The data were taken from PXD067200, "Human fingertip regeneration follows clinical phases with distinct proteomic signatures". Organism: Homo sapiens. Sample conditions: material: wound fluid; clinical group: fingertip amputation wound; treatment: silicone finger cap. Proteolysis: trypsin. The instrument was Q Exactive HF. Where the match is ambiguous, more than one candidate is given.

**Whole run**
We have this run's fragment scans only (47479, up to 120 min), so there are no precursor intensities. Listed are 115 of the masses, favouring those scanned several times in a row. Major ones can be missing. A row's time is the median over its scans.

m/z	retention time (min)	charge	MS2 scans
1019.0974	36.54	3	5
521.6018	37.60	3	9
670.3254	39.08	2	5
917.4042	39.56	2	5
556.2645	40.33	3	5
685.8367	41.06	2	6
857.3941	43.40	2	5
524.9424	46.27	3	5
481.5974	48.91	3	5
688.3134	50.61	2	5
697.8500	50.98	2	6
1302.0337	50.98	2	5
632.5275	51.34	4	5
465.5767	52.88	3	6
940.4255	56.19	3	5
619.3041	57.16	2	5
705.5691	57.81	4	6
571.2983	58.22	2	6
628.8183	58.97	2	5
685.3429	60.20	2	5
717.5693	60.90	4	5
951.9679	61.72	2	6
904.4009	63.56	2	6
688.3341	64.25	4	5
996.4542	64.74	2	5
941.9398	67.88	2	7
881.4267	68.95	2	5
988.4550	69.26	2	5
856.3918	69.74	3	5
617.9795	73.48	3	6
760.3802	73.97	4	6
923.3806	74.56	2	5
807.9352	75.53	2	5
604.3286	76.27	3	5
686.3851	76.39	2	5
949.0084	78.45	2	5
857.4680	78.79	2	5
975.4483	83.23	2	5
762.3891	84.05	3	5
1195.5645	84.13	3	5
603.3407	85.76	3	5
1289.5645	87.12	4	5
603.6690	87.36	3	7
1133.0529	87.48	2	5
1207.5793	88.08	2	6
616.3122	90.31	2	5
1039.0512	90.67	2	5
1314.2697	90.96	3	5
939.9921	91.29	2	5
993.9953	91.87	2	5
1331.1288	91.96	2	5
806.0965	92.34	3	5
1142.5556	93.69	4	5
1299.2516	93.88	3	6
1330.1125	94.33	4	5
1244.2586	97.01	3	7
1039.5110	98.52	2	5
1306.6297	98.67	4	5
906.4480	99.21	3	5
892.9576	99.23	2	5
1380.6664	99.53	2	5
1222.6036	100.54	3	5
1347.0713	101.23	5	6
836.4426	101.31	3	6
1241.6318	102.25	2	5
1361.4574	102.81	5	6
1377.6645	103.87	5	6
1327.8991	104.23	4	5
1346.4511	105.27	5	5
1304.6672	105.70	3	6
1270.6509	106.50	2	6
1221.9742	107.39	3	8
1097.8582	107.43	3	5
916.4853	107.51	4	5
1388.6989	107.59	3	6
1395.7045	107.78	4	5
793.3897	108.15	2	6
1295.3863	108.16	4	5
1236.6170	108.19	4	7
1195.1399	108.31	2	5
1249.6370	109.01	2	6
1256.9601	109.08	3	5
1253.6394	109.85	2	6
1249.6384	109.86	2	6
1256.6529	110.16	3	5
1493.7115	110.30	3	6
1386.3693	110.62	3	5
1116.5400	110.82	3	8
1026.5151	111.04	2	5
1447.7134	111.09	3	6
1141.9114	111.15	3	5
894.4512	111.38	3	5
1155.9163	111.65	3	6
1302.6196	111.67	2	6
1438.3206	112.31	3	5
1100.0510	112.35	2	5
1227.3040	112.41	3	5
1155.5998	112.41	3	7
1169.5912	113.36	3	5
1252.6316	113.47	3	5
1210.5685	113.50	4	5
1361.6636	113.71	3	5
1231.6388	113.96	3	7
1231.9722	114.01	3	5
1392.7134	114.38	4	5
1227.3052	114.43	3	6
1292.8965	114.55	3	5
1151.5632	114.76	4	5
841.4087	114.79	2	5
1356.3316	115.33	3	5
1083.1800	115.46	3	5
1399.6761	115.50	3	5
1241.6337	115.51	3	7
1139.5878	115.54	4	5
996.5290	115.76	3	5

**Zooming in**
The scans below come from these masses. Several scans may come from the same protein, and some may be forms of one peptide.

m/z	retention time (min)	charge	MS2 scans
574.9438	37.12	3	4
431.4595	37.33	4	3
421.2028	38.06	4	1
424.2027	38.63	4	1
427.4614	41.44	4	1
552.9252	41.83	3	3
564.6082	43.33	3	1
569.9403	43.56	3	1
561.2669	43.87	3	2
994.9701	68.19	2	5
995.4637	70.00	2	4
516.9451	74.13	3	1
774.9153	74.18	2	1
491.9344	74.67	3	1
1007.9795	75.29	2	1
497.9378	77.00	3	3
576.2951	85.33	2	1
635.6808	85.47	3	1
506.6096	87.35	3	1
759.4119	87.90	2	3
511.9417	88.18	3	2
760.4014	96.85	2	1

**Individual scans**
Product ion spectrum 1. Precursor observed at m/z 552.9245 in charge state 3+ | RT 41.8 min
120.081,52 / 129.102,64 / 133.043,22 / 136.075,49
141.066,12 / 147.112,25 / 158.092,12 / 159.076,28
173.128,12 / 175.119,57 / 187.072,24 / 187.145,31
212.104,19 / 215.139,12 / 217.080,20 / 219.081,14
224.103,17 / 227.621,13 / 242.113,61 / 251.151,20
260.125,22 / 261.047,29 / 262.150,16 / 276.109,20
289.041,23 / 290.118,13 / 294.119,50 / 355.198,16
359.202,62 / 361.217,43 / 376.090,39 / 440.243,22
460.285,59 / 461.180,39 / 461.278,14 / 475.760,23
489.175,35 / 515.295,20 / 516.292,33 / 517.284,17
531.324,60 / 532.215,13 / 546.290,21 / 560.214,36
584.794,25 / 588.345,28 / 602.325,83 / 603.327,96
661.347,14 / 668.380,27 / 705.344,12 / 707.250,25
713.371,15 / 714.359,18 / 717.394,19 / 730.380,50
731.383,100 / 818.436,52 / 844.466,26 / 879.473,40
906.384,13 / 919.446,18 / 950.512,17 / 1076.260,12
Candidate: SC[Trioxidation]HLAM[Oxidation]APNHAVVSR, 85%
Peak labels: 158.09 [y_1-NH3+], 175.12 [y_1+], 262.15 [y_2+], 290.12 [internal-AM[Oxidation]A], 361.22 [y_3+], 376.09 [b_3+], 440.24 [y_8++], 460.29 [y_4+], 461.18 [a_4+], 475.76 [y_9++], 489.18 [b_4+], 531.32 [y_5+], 532.22 [a_5+], 560.21 [b_5+], 584.79 [y_11++], 668.38 [y_6+], 707.25 [b_6+], 879.47 [y_8+], 950.51 [y_9+]

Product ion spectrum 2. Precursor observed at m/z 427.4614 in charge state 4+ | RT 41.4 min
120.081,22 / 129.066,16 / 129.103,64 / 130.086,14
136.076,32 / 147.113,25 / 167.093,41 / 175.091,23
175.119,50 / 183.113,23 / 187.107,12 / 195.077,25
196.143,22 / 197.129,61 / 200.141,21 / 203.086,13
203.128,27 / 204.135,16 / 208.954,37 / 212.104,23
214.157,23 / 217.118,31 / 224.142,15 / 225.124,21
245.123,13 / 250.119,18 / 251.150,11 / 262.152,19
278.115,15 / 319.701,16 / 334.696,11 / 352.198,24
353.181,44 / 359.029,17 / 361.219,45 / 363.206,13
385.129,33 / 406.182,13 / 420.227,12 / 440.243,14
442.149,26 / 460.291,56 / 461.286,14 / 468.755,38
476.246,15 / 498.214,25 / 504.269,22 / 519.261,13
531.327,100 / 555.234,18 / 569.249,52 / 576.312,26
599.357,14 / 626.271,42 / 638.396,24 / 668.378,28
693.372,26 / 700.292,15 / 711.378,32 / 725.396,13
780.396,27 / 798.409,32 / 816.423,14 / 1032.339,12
Relative to scan 1, the neutral mass is about 50.06 Da heavier. Recurring here: that scan's y_1+, y_2+, y_3+, y_4+ and y_5+.
Candidate: SC[Carbamidomethyl]HLAMAPNH[Carbamidomethyl]AVVSR, 70%
Peak labels: 175.12 [y_1+], 245.12 [y_2-NH3+], 262.15 [y_2+], 361.22 [y_3+], 363.21 [y_6++], 385.13 [b_3+], 406.18 [internal-PNH[Carbamidomethyl]], 420.23 [y_7++], 460.29 [y_4+], 468.76 [y_8++], 498.21 [b_4+], 504.27 [y_9++], 531.33 [y_5+], 569.25 [b_5+], 700.29 [b_6+], 725.40 [y_6+]

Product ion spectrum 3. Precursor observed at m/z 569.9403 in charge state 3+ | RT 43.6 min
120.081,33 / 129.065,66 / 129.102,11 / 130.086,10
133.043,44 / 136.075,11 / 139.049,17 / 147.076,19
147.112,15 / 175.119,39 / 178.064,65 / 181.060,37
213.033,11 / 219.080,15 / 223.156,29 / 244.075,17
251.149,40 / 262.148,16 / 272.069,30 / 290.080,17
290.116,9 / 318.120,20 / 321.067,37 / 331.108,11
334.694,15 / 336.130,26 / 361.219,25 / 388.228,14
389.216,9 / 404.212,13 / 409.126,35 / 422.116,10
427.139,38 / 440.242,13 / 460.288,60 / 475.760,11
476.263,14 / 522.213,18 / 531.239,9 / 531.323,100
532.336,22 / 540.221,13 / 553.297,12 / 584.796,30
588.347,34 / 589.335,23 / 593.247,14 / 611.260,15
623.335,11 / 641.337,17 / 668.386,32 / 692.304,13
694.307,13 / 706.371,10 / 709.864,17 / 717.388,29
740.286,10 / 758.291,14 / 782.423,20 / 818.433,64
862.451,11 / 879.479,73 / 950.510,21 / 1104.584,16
Compared with scan 1, the neutral mass is about 51.05 Da heavier. Recurring here: scan 1's y_4+, y_5+, y_6+, y_8+, y_8++, y_9+, y_9++ and y_11++. Shifted by that mass: scan 1's b_3+ to 427.14, b_4+ to 540.22, b_5+ to 611.26, b_6+ to 758.29.
Candidate: [Acetyl]-SC[Carbamidomethyl]HLAM[Oxidation]APNHAVVSR, 90%
Peak labels: 133.04 [immonium C(cam)], 175.12 [y_1+], 219.08 [internal-AM[Oxidation]], 223.16 [internal-HL-CO], 251.15 [internal-HL], 262.15 [y_2+], 272.07 [b_2-H2O+], 290.08 [b_2+], 290.12 [internal-AM[Oxidation]A], 334.69 [y_6++], 361.22 [y_3+], 409.13 [b_3-H2O+], 427.14 [b_3+], 440.24 [y_8++], 460.29 [y_4+], 475.76 [y_9++], 522.21 [b_4-H2O+], 531.32 [y_5+], 540.22 [b_4+], 584.80 [y_11++], 593.25 [b_5-H2O+], 611.26 [b_5+], 641.34 [y_12++], 668.39 [y_6+], 709.86 [y_13++], 740.29 [b_6-H2O+], 758.29 [b_6+], 782.42 [y_7+], 862.45 [y_8-NH3+], 879.48 [y_8+], 950.51 [y_9+], 1104.58 [y_11-CH4SO+]

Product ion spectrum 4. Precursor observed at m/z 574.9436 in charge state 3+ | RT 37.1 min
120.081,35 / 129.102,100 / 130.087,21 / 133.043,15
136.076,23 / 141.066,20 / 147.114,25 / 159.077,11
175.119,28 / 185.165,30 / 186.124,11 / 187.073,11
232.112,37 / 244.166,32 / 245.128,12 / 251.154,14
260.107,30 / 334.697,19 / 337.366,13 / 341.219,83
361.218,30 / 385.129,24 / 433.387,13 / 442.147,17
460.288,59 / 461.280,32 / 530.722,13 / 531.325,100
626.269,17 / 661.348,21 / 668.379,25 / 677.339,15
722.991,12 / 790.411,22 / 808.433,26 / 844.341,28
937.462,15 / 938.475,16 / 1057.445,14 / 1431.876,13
Candidate: SC[Carbamidomethyl]H[Carbamidomethyl]LAM[Oxidation]APNHAVVSR, 45%; alternatively [Carbamidomethyl]-SC[Carbamidomethyl]HLAM[Oxidation]APNHAVVSR, 25%
Localization is not certain.
Peak labels for the leading candidate: 133.04 [immonium C(cam)], 175.12 [y_1+], 245.13 [y_2-NH3+], 334.70 [y_6++], 361.22 [y_3+], 442.15 [b_3+], 460.29 [y_4+], 531.33 [y_5+], 626.27 [b_5+], 668.38 [y_6+], 844.34 [b_7+]

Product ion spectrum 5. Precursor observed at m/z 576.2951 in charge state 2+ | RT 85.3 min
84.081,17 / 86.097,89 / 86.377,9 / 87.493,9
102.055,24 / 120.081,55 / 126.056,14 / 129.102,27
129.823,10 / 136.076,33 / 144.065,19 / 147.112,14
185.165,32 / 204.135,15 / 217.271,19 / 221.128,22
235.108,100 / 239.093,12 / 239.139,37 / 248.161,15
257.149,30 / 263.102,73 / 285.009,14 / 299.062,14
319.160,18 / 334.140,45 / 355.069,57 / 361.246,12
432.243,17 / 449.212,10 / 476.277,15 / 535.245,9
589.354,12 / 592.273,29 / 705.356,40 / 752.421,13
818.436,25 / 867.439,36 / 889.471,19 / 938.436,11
Candidate: DFALLC[Carbamidomethyl]LDGK, 90%
Peak labels: 84.08 [immonium K-NH3], 86.10 [immonium L/I], 120.08 [immonium F], 129.10 [y_1-H2O+], 147.11 [y_1+], 204.14 [y_2+], 235.11 [a_2+], 263.10 [b_2+], 319.16 [y_3+], 334.14 [b_3+], 432.24 [y_4+], 592.27 [y_5+], 705.36 [y_6+], 818.44 [y_7+], 889.47 [y_8+]

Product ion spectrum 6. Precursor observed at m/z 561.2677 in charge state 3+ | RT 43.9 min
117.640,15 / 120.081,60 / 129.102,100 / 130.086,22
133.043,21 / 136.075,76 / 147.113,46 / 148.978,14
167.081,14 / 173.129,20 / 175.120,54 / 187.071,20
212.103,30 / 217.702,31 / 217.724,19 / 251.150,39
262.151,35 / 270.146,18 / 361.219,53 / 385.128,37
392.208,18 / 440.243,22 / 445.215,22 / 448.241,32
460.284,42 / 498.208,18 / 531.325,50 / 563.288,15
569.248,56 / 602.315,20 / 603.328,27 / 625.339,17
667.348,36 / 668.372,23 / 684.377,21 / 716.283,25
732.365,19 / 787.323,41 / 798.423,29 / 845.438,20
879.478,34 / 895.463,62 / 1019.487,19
Compared with scan 1, this peptide measures about 25.03 Da heavier. The peaks in common include that scan's y_1+, y_2+, y_3+, y_4+ and y_5+.
Candidate: SC[Carbamidomethyl]HLAM[Oxidation]APNH[Oxidation]AVVSR, 75%
Peak labels: 133.04 [immonium C(cam)], 175.12 [y_1+], 212.10 [internal-PN], 251.15 [internal-HL], 262.15 [y_2+], 361.22 [y_3+], 385.13 [b_3+], 448.24 [y_8++], 460.28 [y_4+], 498.21 [b_4+], 531.33 [y_5+], 569.25 [b_5+], 667.35 [y_6-NH3+], 684.38 [y_6+], 716.28 [b_6+], 787.32 [b_7+], 798.42 [y_7+], 895.46 [y_8+]

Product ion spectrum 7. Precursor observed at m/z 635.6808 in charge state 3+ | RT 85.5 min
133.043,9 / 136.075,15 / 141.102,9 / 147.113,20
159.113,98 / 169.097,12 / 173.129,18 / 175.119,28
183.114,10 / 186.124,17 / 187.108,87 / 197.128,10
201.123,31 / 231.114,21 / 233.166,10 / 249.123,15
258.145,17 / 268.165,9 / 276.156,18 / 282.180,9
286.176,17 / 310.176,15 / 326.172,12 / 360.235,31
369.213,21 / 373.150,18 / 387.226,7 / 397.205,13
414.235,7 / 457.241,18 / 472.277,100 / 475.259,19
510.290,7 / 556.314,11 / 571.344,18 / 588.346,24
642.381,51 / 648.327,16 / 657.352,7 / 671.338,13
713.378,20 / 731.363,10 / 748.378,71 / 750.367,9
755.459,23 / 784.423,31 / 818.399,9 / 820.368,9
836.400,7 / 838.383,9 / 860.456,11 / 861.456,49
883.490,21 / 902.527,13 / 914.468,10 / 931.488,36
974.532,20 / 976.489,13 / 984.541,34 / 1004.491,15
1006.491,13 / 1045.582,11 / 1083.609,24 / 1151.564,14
Candidate: DLK[Carbamidomethyl]LADFALLC[Carbamidomethyl]LDGKR, 40%; alternatively [Carbamidomethyl]-DLKLADFALLC[Carbamidomethyl]LDGKR, 20%; alternatively D[Carbamidomethyl]LKLADFALLC[Carbamidomethyl]LDGKR, 10%
Localization is not certain.
Peak labels for the leading candidate: 133.04 [immonium C(cam)], 175.12 [y_1+], 201.12 [a_2+], 360.24 [y_3+], 397.21 [b_3-NH3+], 414.24 [b_3+], 457.24 [b_8-H2O++], 475.26 [y_4+], 510.29 [b_4-NH3+], 588.35 [y_5+], 713.38 [b_6+], 748.38 [y_6+], 860.46 [b_7+], 861.46 [y_7+], 914.47 [b_8-NH3+], 931.49 [b_8+], 1045.58 [y_9+]

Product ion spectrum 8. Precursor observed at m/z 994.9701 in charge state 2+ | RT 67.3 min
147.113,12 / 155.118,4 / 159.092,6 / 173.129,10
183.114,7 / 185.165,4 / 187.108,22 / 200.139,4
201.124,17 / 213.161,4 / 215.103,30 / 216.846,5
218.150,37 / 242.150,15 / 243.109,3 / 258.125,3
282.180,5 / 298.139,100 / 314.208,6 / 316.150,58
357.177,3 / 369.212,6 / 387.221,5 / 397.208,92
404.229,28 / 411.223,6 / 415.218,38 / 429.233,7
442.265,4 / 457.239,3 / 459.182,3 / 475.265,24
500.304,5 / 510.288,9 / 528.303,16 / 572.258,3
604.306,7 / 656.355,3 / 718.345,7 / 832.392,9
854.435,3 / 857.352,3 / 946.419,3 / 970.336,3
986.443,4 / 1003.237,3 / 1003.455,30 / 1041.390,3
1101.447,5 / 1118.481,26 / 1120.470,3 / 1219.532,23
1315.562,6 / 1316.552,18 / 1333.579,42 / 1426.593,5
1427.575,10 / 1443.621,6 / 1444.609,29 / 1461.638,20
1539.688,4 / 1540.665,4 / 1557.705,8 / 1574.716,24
Candidate: DVTVLQNTDGNNNEAWAK, 99%
Peak labels: 147.11 [y_1+], 159.09 [immonium W], 185.17 [internal-VL-CO], 187.11 [a_2+], 200.14 [y_2-H2O+], 201.12 [y_2-NH3+], 213.16 [internal-VL], 215.10 [b_2+], 218.15 [y_2+], 242.15 [internal-LQ], 243.11 [internal-QN], 258.13 [internal-AW], 298.14 [b_3-H2O+], 314.21 [internal-TVL], 316.15 [b_3+], 387.22 [a_4+], 397.21 [b_4-H2O+], 404.23 [y_3+], 415.22 [b_4+], 442.27 [internal-TVLQ], 457.24 [internal-LQNT], 459.18 [internal-QNTD], 475.27 [y_4+], 500.30 [a_5+], 510.29 [b_5-H2O+], 528.30 [b_5+], 604.31 [y_5+], 656.36 [b_6+], 718.35 [y_6+], 832.39 [y_7+], 854.44 [b_8-NH3+], 986.44 [parent-NH3++], 1003.46 [y_9+], 1101.45 [y_10-NH3+], 1118.48 [y_10+], 1219.53 [y_11+], 1315.56 [y_12-H2O+], 1316.55 [y_12-NH3+], 1333.58 [y_12+], 1443.62 [y_13-H2O+], 1444.61 [y_13-NH3+], 1461.64 [y_13+], 1557.71 [y_14-NH3+], 1574.72 [y_14+]

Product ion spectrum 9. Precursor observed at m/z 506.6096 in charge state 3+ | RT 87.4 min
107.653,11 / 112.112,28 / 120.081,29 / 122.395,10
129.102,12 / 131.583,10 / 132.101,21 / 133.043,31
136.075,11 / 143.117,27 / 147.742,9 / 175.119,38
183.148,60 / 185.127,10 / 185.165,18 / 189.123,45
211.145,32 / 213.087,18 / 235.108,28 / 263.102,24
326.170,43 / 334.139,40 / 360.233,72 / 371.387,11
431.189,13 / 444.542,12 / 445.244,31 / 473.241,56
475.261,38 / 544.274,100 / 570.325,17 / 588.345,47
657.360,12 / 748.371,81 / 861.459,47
Candidate: [Delta:H(2)C(2)]-LADFALLC[Carbamidomethyl]LDGKR, 90%
Peak labels: 112.11 [a_1+], 120.08 [immonium F], 133.04 [immonium C(cam)], 175.12 [y_1+], 183.15 [a_2+], 185.13 [internal-AL], 211.15 [b_2+], 235.11 [internal-DF-CO], 263.10 [internal-DF], 326.17 [b_3+], 334.14 [internal-ADF], 360.23 [y_3+], 445.24 [a_4+], 473.24 [b_4+], 475.26 [y_4+], 544.27 [b_5+], 570.33 [y_5-H2O+], 588.35 [y_5+], 657.36 [b_6+], 748.37 [y_6+], 861.46 [y_7+]

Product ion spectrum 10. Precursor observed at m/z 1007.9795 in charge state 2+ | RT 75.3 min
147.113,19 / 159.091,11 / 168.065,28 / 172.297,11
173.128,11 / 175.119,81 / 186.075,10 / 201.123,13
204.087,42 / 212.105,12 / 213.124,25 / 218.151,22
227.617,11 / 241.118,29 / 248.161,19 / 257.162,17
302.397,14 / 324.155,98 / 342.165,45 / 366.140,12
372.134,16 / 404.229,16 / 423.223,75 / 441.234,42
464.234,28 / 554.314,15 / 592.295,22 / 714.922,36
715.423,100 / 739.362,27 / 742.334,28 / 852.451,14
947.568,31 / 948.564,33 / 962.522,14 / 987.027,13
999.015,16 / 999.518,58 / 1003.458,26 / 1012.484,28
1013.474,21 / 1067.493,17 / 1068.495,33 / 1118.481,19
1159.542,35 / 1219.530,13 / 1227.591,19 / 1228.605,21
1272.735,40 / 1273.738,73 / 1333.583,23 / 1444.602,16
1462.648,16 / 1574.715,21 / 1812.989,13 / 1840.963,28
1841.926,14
Compared with scan 8, the neutral mass is about 26.02 Da heavier. The peaks in common include that scan's y_1+, y_2+, y_3+, y_9+, y_10+, y_11+, y_12+ and y_14+. Moved by the same mass: that scan's b_2+ to 241.12, b_3+ to 342.17, b_4+ to 441.23, b_5+ to 554.31.
Candidate: [Delta:H(2)C(2)]-DVTVLQNTDGNNNEAWAK, 85%
Peak labels: 147.11 [y_1+], 159.09 [immonium W], 201.12 [y_2-NH3+], 213.12 [a_2+], 218.15 [y_2+], 241.12 [b_2+], 324.16 [b_3-H2O+], 342.17 [b_3+], 404.23 [y_3+], 423.22 [b_4-H2O+], 441.23 [b_4+], 554.31 [b_5+], 1003.46 [y_9+], 1012.48 [b_9+], 1118.48 [y_10+], 1219.53 [y_11+], 1333.58 [y_12+], 1444.60 [y_13-NH3+], 1574.72 [y_14+]

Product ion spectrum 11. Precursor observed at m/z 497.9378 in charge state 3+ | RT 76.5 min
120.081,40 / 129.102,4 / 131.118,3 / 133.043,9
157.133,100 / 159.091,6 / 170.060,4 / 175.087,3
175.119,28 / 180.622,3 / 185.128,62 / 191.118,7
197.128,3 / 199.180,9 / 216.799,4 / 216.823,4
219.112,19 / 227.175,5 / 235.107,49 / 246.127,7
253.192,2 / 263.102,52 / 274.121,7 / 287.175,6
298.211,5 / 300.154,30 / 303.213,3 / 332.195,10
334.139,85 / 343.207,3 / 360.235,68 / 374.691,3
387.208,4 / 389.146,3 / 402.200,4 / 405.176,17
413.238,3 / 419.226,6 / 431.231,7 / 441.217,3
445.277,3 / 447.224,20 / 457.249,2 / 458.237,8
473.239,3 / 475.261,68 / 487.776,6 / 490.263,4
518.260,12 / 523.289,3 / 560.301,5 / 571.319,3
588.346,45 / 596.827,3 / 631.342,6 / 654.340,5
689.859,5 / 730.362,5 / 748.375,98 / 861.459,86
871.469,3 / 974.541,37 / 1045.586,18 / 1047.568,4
Relative to scan 9, the neutral mass is about 26.02 Da lighter. Recurring here: that scan's y_1+, y_3+, y_4+, y_5+, y_6+ and y_7+. Shifted by that mass: scan 9's b_2+ to 185.13, b_3+ to 300.15, b_4+ to 447.22, b_5+ to 518.26, b_6+ to 631.34.
Candidate: LADFALLC[Carbamidomethyl]LDGKR, 99%
Peak labels: 120.08 [immonium F], 133.04 [immonium C(cam)], 157.13 [a_2+], 175.12 [y_1+], 180.62 [y_3++], 185.13 [b_2+], 191.12 [internal-FA-CO], 199.18 [internal-LL-CO], 219.11 [internal-FA], 227.18 [internal-LL], 235.11 [internal-DF-CO], 246.13 [internal-LC[Carbamidomethyl]-CO], 263.10 [internal-DF], 274.12 [internal-LC[Carbamidomethyl]], 298.21 [internal-ALL], 300.15 [b_3+], 303.21 [y_2+], 332.20 [internal-FAL], 334.14 [internal-ADF], 343.21 [y_3-NH3+], 360.24 [y_3+], 374.69 [y_6++], 387.21 [internal-LLC[Carbamidomethyl]], 389.15 [internal-C[Carbamidomethyl]LD], 405.18 [internal-ADFA], 419.23 [a_4+], 431.23 [y_7++], 445.28 [internal-FALL], 447.22 [b_4+], 457.25 [y_4-H2O+], 458.24 [y_4-NH3+], 475.26 [y_4+], 487.78 [y_8++], 490.26 [a_5+], 518.26 [b_5+], 523.29 [y_9++], 571.32 [y_5-NH3+], 588.35 [y_5+], 596.83 [y_10++], 631.34 [b_6+], 654.34 [y_11++], 689.86 [y_12++], 730.36 [y_6-H2O+], 748.38 [y_6+], 861.46 [y_7+], 974.54 [y_8+], 1045.59 [y_9+]

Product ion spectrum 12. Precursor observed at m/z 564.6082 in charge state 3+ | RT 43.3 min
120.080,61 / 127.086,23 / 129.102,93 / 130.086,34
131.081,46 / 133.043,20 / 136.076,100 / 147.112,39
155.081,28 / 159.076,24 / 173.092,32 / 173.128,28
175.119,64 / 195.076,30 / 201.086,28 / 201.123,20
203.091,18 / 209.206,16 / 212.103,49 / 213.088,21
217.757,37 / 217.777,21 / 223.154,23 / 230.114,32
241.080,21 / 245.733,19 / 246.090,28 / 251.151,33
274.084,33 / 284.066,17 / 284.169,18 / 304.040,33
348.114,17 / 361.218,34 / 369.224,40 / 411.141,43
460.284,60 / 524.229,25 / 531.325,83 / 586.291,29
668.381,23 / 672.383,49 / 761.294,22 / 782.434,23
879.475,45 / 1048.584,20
Against scan 3, this peptide measures about 16.00 Da lighter. Shared peaks include scan 3's y_1+, y_3+, y_4+, y_5+, y_6+, y_7+ and y_8+. Shifted by that mass: scan 3's b_2+ to 274.08, b_3+ to 411.14, b_4+ to 524.23.
Candidate: [Delta:H(2)C(2)]-SC[Carbamidomethyl]HLAM[Oxidation]APNHAVVSR, 90%
Peak labels: 133.04 [immonium C(cam)], 175.12 [y_1+], 246.09 [a_2+], 274.08 [b_2+], 361.22 [y_3+], 411.14 [b_3+], 460.28 [y_4+], 524.23 [b_4+], 531.33 [y_5+], 668.38 [y_6+], 782.43 [y_7+], 879.48 [y_8+]

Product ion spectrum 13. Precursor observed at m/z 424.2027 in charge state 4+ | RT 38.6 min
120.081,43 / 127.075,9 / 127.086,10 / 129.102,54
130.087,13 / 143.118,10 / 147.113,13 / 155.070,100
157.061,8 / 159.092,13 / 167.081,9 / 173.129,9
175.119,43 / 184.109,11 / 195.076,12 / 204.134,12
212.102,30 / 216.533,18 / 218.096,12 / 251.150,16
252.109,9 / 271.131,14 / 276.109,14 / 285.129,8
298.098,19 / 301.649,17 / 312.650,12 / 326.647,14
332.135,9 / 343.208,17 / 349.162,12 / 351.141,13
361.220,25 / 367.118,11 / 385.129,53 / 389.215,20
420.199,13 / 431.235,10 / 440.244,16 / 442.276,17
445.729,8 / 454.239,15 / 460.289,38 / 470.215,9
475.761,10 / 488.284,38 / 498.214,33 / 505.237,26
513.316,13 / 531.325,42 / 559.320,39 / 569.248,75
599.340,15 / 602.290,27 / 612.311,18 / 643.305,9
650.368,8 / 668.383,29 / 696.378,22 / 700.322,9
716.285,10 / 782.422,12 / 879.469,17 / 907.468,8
Candidate: SC[Carbamidomethyl]HLAM[Oxidation]APNHAVVS[Formyl]R, 35%
Peak labels: 175.12 [y_1+], 285.13 [b_5++], 349.16 [internal-PNH], 367.12 [b_3-H2O+], 385.13 [b_3+], 389.22 [y_3+], 420.20 [internal-APNH], 445.73 [y_8-NH3++], 454.24 [y_8++], 470.22 [a_4+], 488.28 [y_4+], 498.21 [b_4+], 559.32 [y_5+], 569.25 [b_5+], 696.38 [y_6+], 716.29 [b_6+], 907.47 [y_8+]

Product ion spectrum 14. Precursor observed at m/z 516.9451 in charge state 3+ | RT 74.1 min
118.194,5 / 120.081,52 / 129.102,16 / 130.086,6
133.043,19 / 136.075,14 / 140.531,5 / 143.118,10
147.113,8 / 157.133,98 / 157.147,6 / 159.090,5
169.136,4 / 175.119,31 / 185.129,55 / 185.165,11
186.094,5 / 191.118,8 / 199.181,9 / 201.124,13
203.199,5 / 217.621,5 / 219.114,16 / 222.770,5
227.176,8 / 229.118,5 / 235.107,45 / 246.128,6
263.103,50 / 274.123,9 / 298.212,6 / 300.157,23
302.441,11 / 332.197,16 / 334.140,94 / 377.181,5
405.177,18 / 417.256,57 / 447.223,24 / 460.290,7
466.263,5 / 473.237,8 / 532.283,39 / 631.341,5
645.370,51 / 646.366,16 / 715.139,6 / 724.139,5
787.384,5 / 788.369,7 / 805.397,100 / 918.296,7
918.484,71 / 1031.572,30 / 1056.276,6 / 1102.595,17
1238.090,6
Compared with scan 11, this peptide measures about 57.02 Da heavier. Shared peaks include that scan's b_2+, b_3+, b_4+, b_6+ and y_1+. Shifted by that mass: scan 11's y_3+ to 417.26, y_4+ to 532.28, y_5+ to 645.37, y_6+ to 805.40, y_7+ to 918.48.
Candidate: LADFALLC[Carbamidomethyl]LDGK[Carbamidomethyl]R, 75%
Peak labels: 120.08 [immonium F], 133.04 [immonium C(cam)], 157.13 [a_2+], 175.12 [y_1+], 185.13 [b_2+], 191.12 [internal-FA-CO], 199.18 [internal-LL-CO], 201.12 [internal-LD-CO], 219.11 [internal-FA], 227.18 [internal-LL], 229.12 [internal-LD], 235.11 [internal-DF-CO], 246.13 [internal-LC[Carbamidomethyl]-CO], 263.10 [internal-DF], 274.12 [internal-LC[Carbamidomethyl]], 298.21 [internal-ALL], 300.16 [b_3+], 332.20 [internal-FAL], 334.14 [internal-ADF], 405.18 [internal-ADFA], 417.26 [y_3+], 447.22 [b_4+], 532.28 [y_4+], 631.34 [b_6+], 645.37 [y_5+], 787.38 [y_6-H2O+], 788.37 [y_6-NH3+], 805.40 [y_6+], 918.48 [y_7+], 1031.57 [y_8+], 1102.60 [y_9+]

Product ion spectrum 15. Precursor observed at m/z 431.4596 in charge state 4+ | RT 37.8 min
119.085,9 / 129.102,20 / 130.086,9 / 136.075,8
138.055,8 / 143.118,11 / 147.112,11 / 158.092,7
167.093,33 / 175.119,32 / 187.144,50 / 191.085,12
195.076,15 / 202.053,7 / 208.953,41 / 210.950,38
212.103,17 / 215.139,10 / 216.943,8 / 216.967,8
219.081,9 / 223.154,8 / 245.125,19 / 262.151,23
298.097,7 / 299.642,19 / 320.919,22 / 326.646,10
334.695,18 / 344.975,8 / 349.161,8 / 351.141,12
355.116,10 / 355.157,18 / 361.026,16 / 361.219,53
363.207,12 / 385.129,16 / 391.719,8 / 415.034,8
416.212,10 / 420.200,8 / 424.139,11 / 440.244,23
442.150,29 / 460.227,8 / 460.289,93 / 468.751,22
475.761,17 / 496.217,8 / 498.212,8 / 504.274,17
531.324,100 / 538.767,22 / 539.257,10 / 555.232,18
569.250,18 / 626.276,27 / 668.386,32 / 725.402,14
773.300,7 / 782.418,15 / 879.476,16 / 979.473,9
Candidate: SC[Carbamidomethyl]H[Carbamidomethyl]LAM[Oxidation]APNHAVVSR, 40%; alternatively [Carbamidomethyl]-SC[Carbamidomethyl]HLAM[Oxidation]APNHAVVSR, 35%
Localization is not certain.
Peak labels for the leading candidate: 158.09 [y_1-NH3+], 175.12 [y_1+], 191.09 [internal-AM[Oxidation]-CO], 212.10 [internal-PN], 219.08 [internal-AM[Oxidation]], 245.13 [y_2-NH3+], 262.15 [y_2+], 334.70 [y_6++], 349.16 [internal-PNH], 355.12 [internal-C[Carbamidomethyl]H[Carbamidomethyl]], 361.22 [y_3+], 391.72 [y_7++], 420.20 [internal-APNH], 424.14 [b_3-H2O+], 440.24 [y_8++], 442.15 [b_3+], 460.29 [y_4+], 475.76 [y_9++], 531.32 [y_5+], 555.23 [b_4+], 626.28 [b_5+], 668.39 [y_6+], 773.30 [b_6+], 782.42 [y_7+], 879.48 [y_8+]

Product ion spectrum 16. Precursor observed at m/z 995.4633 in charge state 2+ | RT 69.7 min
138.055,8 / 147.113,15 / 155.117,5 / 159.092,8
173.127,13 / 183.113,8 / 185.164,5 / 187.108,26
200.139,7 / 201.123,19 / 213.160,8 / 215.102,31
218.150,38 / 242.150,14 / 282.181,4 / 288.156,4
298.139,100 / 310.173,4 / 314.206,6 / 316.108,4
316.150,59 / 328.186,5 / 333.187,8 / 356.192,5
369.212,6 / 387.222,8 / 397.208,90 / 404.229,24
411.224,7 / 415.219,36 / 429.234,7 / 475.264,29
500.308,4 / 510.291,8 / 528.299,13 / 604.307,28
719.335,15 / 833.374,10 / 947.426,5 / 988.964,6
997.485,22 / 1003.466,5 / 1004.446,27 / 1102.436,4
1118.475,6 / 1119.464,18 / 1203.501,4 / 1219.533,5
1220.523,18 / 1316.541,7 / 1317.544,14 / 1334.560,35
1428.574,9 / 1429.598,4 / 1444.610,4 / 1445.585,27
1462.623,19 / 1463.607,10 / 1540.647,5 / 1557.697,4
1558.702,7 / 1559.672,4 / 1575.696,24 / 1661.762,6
Compared with scan 8, the neutral mass is about 0.99 Da heavier. Recurring here: that scan's b_3+, b_4+, b_5+, y_1+, y_2+, y_3+, y_4+ and y_5+. Shifted by that mass: scan 8's y_6+ to 719.34, y_7+ to 833.37, y_9+ to 1004.45, y_10+ to 1119.46, y_11+ to 1220.52.
Candidate: DVTVLQNTDGNNN[Deamidated]EAWAK, 98%
Peak labels: 147.11 [y_1+], 159.09 [immonium W], 185.16 [internal-VL-CO], 187.11 [a_2+], 200.14 [y_2-H2O+], 201.12 [y_2-NH3+], 213.16 [internal-VL], 215.10 [b_2+], 218.15 [y_2+], 242.15 [internal-LQ], 288.16 [a_3+], 298.14 [b_3-H2O+], 314.21 [internal-TVL], 316.15 [b_3+], 356.19 [internal-LQN], 387.22 [a_4+], 397.21 [b_4-H2O+], 404.23 [y_3+], 415.22 [b_4+], 475.26 [y_4+], 500.31 [a_5+], 510.29 [b_5-H2O+], 528.30 [b_5+], 604.31 [y_5+], 719.34 [y_6+], 833.37 [y_7+], 947.43 [y_8+], 1004.45 [y_9+], 1102.44 [y_10-NH3+], 1119.46 [y_10+], 1203.50 [y_11-NH3+], 1220.52 [y_11+], 1316.54 [y_12-H2O+], 1317.54 [y_12-NH3+], 1334.56 [y_12+], 1444.61 [y_13-H2O+], 1445.59 [y_13-NH3+], 1462.62 [y_13+], 1557.70 [y_14-H2O+], 1558.70 [y_14-NH3+], 1575.70 [y_14+]

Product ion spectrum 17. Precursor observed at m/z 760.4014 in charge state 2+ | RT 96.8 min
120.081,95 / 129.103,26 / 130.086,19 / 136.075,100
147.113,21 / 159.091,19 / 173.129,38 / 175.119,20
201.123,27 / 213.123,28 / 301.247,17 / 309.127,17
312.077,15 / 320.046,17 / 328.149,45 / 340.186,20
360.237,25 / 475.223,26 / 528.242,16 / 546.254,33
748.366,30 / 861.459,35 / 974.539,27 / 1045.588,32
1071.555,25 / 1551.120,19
Compared with scan 11, the neutral mass is about 28.00 Da heavier. Recurring here: that scan's y_1+, y_3+, y_6+, y_7+, y_8+ and y_9+. Shifted by that mass: scan 11's b_2+ to 213.12, b_3+ to 328.15, b_4+ to 475.22, b_5+ to 546.25.
Candidate: [Formyl]-LADFALLC[Carbamidomethyl]LDGKR, 85%
Peak labels: 120.08 [immonium F], 175.12 [y_1+], 213.12 [b_2+], 328.15 [b_3+], 360.24 [y_3+], 475.22 [b_4+], 528.24 [b_5-H2O+], 546.25 [b_5+], 748.37 [y_6+], 861.46 [y_7+], 974.54 [y_8+], 1045.59 [y_9+]

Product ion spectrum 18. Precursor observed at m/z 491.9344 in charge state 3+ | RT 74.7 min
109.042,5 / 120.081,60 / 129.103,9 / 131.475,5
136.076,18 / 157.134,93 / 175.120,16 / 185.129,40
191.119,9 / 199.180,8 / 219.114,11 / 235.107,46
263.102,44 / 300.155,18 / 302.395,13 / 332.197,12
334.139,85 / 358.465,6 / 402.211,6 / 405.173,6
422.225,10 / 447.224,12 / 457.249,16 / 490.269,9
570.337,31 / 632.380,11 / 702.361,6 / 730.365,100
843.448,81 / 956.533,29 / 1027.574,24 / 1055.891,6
Relative to scan 11, this peptide measures about 18.01 Da lighter. Recurring here: scan 11's b_2+, b_3+, b_4+ and y_1+. Moved by the same mass, divided by the ion's charge: scan 11's y_4+ to 457.25, y_5+ to 570.34, y_6+ to 730.37, y_7+ to 843.45, y_7++ to 422.23.
Candidate: LADFALLC[Carbamidomethyl]LD[Dehydrated]GKR, 85%
Peak labels: 120.08 [immonium F], 157.13 [a_2+], 175.12 [y_1+], 185.13 [b_2+], 191.12 [internal-FA-CO], 219.11 [internal-FA], 235.11 [internal-DF-CO], 263.10 [internal-DF], 300.16 [b_3+], 332.20 [internal-FAL], 334.14 [internal-ADF], 422.23 [y_7++], 447.22 [b_4+], 457.25 [y_4+], 570.34 [y_5+], 730.37 [y_6+], 843.45 [y_7+], 956.53 [y_8+], 1027.57 [y_9+]

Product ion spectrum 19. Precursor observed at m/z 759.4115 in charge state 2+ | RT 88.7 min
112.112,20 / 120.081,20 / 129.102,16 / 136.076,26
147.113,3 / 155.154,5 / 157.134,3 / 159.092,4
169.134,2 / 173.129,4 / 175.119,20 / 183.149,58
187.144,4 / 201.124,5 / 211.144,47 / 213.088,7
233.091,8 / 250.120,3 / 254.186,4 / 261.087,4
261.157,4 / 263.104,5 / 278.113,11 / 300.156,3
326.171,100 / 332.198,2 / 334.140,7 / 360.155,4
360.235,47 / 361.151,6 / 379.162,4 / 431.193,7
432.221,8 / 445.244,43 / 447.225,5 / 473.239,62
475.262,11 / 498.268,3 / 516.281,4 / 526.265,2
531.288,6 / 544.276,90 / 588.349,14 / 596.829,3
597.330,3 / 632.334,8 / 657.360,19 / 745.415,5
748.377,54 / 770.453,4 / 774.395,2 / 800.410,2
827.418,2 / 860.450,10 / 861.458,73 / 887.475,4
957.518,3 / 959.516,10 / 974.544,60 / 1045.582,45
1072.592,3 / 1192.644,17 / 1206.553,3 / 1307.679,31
The same neutral mass as scan 9, at another charge. Recurring here: that scan's b_5+, b_6+, y_1+, y_3+, y_4+, y_5+, y_6+ and y_7+.
Candidate: [Delta:H(2)C(2)]-LADFALLC[Carbamidomethyl]LDGKR, 90%
Peak labels: 112.11 [a_1+], 120.08 [immonium F], 175.12 [y_1+], 183.15 [a_2+], 211.14 [b_2+], 263.10 [internal-DF], 326.17 [b_3+], 332.20 [internal-FAL], 334.14 [internal-ADF], 360.24 [y_3+], 445.24 [a_4+], 447.23 [internal-DFAL], 473.24 [b_4+], 475.26 [y_4+], 516.28 [a_5+], 526.27 [b_5-H2O+], 544.28 [b_5+], 588.35 [y_5+], 596.83 [y_10++], 597.33 [y_10++ isotope], 657.36 [b_6+], 748.38 [y_6+], 861.46 [y_7+], 957.52 [y_8-NH3+], 974.54 [y_8+], 1045.58 [y_9+], 1192.64 [y_10+], 1307.68 [y_11+]

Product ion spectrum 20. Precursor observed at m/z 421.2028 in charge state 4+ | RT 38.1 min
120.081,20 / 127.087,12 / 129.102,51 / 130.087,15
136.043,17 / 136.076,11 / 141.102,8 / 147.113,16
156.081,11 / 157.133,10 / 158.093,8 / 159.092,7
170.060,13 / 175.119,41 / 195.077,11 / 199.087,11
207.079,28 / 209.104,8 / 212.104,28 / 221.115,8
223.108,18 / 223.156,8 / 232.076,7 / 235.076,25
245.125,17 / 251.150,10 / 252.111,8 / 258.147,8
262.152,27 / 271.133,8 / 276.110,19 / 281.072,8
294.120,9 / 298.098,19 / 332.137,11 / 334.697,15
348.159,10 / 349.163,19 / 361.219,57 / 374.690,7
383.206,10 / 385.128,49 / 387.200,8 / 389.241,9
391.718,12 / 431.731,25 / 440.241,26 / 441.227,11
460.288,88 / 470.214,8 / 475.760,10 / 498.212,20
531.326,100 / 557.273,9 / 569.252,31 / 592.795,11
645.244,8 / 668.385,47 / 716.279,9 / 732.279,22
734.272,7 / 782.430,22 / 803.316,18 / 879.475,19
Compared with scan 12, the neutral mass is about 10.02 Da lighter. Shared peaks include scan 12's y_1+, y_3+, y_4+, y_5+, y_6+, y_7+ and y_8+.
Candidate: SC[Carbamidomethyl]HLAM[Dioxidation]APNHAVVSR, 90%
Peak labels: 158.09 [y_1-NH3+], 175.12 [y_1+], 207.08 [internal-AM[Dioxidation]-CO], 209.10 [internal-HA], 212.10 [internal-PN], 223.16 [internal-HL-CO], 235.08 [internal-AM[Dioxidation]], 245.13 [y_2-NH3+], 251.15 [internal-HL], 252.11 [internal-NH], 262.15 [y_2+], 298.10 [internal-C[Carbamidomethyl]H], 334.70 [y_6++], 348.16 [internal-LAM[Dioxidation]], 349.16 [internal-PNH], 361.22 [y_3+], 383.21 [y_7-NH3++], 385.13 [b_3+], 391.72 [y_7++], 431.73 [y_8-NH3++], 440.24 [y_8++], 460.29 [y_4+], 470.21 [a_4+], 475.76 [y_9++], 498.21 [b_4+], 531.33 [y_5+], 557.27 [y_10++], 569.25 [b_5+], 592.80 [y_11++], 668.39 [y_6+], 732.28 [b_6+], 782.43 [y_7+], 803.32 [b_7+], 879.48 [y_8+]

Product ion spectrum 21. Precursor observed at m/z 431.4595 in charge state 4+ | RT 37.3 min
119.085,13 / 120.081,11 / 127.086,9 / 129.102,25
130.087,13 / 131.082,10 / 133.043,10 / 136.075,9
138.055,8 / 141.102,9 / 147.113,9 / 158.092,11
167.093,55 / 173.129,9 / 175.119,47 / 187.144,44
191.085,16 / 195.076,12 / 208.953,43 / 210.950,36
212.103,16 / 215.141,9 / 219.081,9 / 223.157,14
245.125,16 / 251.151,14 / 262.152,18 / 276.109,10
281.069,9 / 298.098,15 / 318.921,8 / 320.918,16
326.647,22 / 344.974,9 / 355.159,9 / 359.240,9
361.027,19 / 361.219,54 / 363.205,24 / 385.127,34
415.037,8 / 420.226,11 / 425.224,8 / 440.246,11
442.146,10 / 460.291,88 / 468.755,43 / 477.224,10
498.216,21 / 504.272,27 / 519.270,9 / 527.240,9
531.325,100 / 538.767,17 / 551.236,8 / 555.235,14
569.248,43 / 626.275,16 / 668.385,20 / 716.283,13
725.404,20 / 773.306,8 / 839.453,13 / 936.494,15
Compared with scan 3, this peptide measures about 15.01 Da heavier. Recurring here: scan 3's y_1+, y_2+, y_3+, y_4+ and y_5+.
Candidate: SC[Carbamidomethyl]HLAM[Oxidation]APNH[Carbamidomethyl]AVVSR, 90%
Peak labels: 133.04 [immonium C(cam)], 158.09 [y_1-NH3+], 175.12 [y_1+], 191.09 [internal-AM[Oxidation]-CO], 212.10 [internal-PN], 219.08 [internal-AM[Oxidation]], 223.16 [internal-HL-CO], 245.13 [y_2-NH3+], 251.15 [internal-HL], 262.15 [y_2+], 298.10 [internal-C[Carbamidomethyl]H], 361.22 [y_3+], 363.21 [y_6++], 385.13 [b_3+], 420.23 [y_7++], 460.29 [y_4+], 468.76 [y_8++], 498.22 [b_4+], 504.27 [y_9++], 531.33 [y_5+], 551.24 [b_5-H2O+], 569.25 [b_5+], 716.28 [b_6+], 725.40 [y_6+], 839.45 [y_7+], 936.49 [y_8+]

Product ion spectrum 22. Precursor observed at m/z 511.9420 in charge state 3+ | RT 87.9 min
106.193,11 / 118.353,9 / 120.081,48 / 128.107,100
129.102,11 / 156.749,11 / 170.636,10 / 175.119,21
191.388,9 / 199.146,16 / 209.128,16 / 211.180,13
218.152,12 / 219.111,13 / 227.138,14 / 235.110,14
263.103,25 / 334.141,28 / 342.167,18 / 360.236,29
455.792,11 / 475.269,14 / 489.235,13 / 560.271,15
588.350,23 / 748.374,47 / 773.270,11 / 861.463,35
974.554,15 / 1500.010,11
Against scan 11, this peptide measures about 42.01 Da heavier. The peaks in common include that scan's y_1+, y_3+, y_4+, y_5+, y_6+, y_7+ and y_8+. Shifted by that mass: scan 11's b_2+ to 227.14, b_3+ to 342.17, b_4+ to 489.24, b_5+ to 560.27.
Candidate: [Acetyl]-LADFALLC[Carbamidomethyl]LDGKR, 90%
Peak labels: 120.08 [immonium F], 128.11 [a_1+], 175.12 [y_1+], 199.15 [a_2+], 209.13 [b_2-H2O+], 227.14 [b_2+], 235.11 [internal-DF-CO], 263.10 [internal-DF], 334.14 [internal-ADF], 342.17 [b_3+], 360.24 [y_3+], 475.27 [y_4+], 489.24 [b_4+], 560.27 [b_5+], 588.35 [y_5+], 748.37 [y_6+], 861.46 [y_7+], 974.55 [y_8+]

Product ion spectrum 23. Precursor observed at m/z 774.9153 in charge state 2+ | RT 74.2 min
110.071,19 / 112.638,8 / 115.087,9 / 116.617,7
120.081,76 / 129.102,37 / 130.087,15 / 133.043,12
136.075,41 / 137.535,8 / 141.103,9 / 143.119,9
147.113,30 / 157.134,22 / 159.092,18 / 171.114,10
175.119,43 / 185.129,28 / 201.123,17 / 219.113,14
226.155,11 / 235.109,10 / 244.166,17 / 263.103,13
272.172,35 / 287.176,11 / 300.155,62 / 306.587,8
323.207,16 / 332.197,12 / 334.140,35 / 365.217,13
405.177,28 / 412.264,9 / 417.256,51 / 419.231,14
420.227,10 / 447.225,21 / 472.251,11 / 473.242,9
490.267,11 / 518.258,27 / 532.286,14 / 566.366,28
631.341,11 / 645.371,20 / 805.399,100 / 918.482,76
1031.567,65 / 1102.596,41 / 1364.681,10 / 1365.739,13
Compared with scan 11, the neutral mass is about 57.02 Da heavier. Shared peaks include scan 11's b_2+, b_3+, b_4+, b_5+, b_6+ and y_1+. Shifted by that mass: that scan's y_3+ to 417.26, y_4+ to 532.29, y_5+ to 645.37, y_6+ to 805.40, y_7+ to 918.48.
Candidate: LADFALLC[Carbamidomethyl]LDGK[Carbamidomethyl]R, 75%
Peak labels: 120.08 [immonium F], 133.04 [immonium C(cam)], 157.13 [a_2+], 175.12 [y_1+], 185.13 [b_2+], 219.11 [internal-FA], 235.11 [internal-DF-CO], 263.10 [internal-DF], 300.16 [b_3+], 332.20 [internal-FAL], 334.14 [internal-ADF], 405.18 [internal-ADFA], 417.26 [y_3+], 419.23 [a_4+], 447.23 [b_4+], 490.27 [a_5+], 518.26 [b_5+], 532.29 [y_4+], 631.34 [b_6+], 645.37 [y_5+], 805.40 [y_6+], 918.48 [y_7+], 1031.57 [y_8+], 1102.60 [y_9+], 1364.68 [y_11+]

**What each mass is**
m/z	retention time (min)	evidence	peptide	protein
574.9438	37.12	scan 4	SC[Carbamidomethyl]H[Carbamidomethyl]LAM[Oxidation]APNHAVVSR (only a guess)	LTF, if the peptide is right
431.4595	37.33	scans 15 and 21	SC[Carbamidomethyl]HLAM[Oxidation]APNH[Carbamidomethyl]AVVSR	LTF
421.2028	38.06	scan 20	SC[Carbamidomethyl]HLAM[Dioxidation]APNHAVVSR	LTF
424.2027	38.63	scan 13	SC[Carbamidomethyl]HLAM[Oxidation]APNHAVVS[Formyl]R (only a guess)	LTF, if the peptide is right
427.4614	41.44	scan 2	SC[Carbamidomethyl]HLAMAPNH[Carbamidomethyl]AVVSR (uncertain)	LTF, if the peptide is right
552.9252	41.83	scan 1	SC[Trioxidation]HLAM[Oxidation]APNHAVVSR	LTF
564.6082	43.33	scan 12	[Delta:H(2)C(2)]-SC[Carbamidomethyl]HLAM[Oxidation]APNHAVVSR	LTF
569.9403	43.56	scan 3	[Acetyl]-SC[Carbamidomethyl]HLAM[Oxidation]APNHAVVSR	LTF
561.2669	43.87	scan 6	SC[Carbamidomethyl]HLAM[Oxidation]APNH[Oxidation]AVVSR (uncertain)	LTF, if the peptide is right
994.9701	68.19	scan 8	DVTVLQNTDGNNNEAWAK	LTF
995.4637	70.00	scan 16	DVTVLQNTDGNNN[Deamidated]EAWAK	LTF
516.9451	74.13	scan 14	LADFALLC[Carbamidomethyl]LDGK[Carbamidomethyl]R (uncertain)	LTF, if the peptide is right
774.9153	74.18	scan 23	LADFALLC[Carbamidomethyl]LDGK[Carbamidomethyl]R (uncertain)	LTF, if the peptide is right
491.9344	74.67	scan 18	LADFALLC[Carbamidomethyl]LD[Dehydrated]GKR	LTF
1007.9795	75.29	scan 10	[Delta:H(2)C(2)]-DVTVLQNTDGNNNEAWAK	LTF
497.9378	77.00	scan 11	LADFALLC[Carbamidomethyl]LDGKR	LTF
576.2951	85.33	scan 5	DFALLC[Carbamidomethyl]LDGK	LTF
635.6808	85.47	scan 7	DLK[Carbamidomethyl]LADFALLC[Carbamidomethyl]LDGKR (only a guess)	LTF, if the peptide is right
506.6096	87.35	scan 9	[Delta:H(2)C(2)]-LADFALLC[Carbamidomethyl]LDGKR	LTF
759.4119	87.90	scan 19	[Delta:H(2)C(2)]-LADFALLC[Carbamidomethyl]LDGKR	LTF
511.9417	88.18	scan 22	[Acetyl]-LADFALLC[Carbamidomethyl]LDGKR	LTF
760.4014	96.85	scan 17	[Formyl]-LADFALLC[Carbamidomethyl]LDGKR	LTF

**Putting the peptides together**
- Scans 1, 3, 5, 8, 9, 10, 11, 12, 16, 17, 18, 19, 20, 21 and 22: 4 peptides of Lactotransferrin (LTF, P02788). These scans cover residues 566-583, 587-599 and 607-621 of its 710 residues. Scans 2, 4, 6, 7, 13, 14, 15 and 23 may belong here too.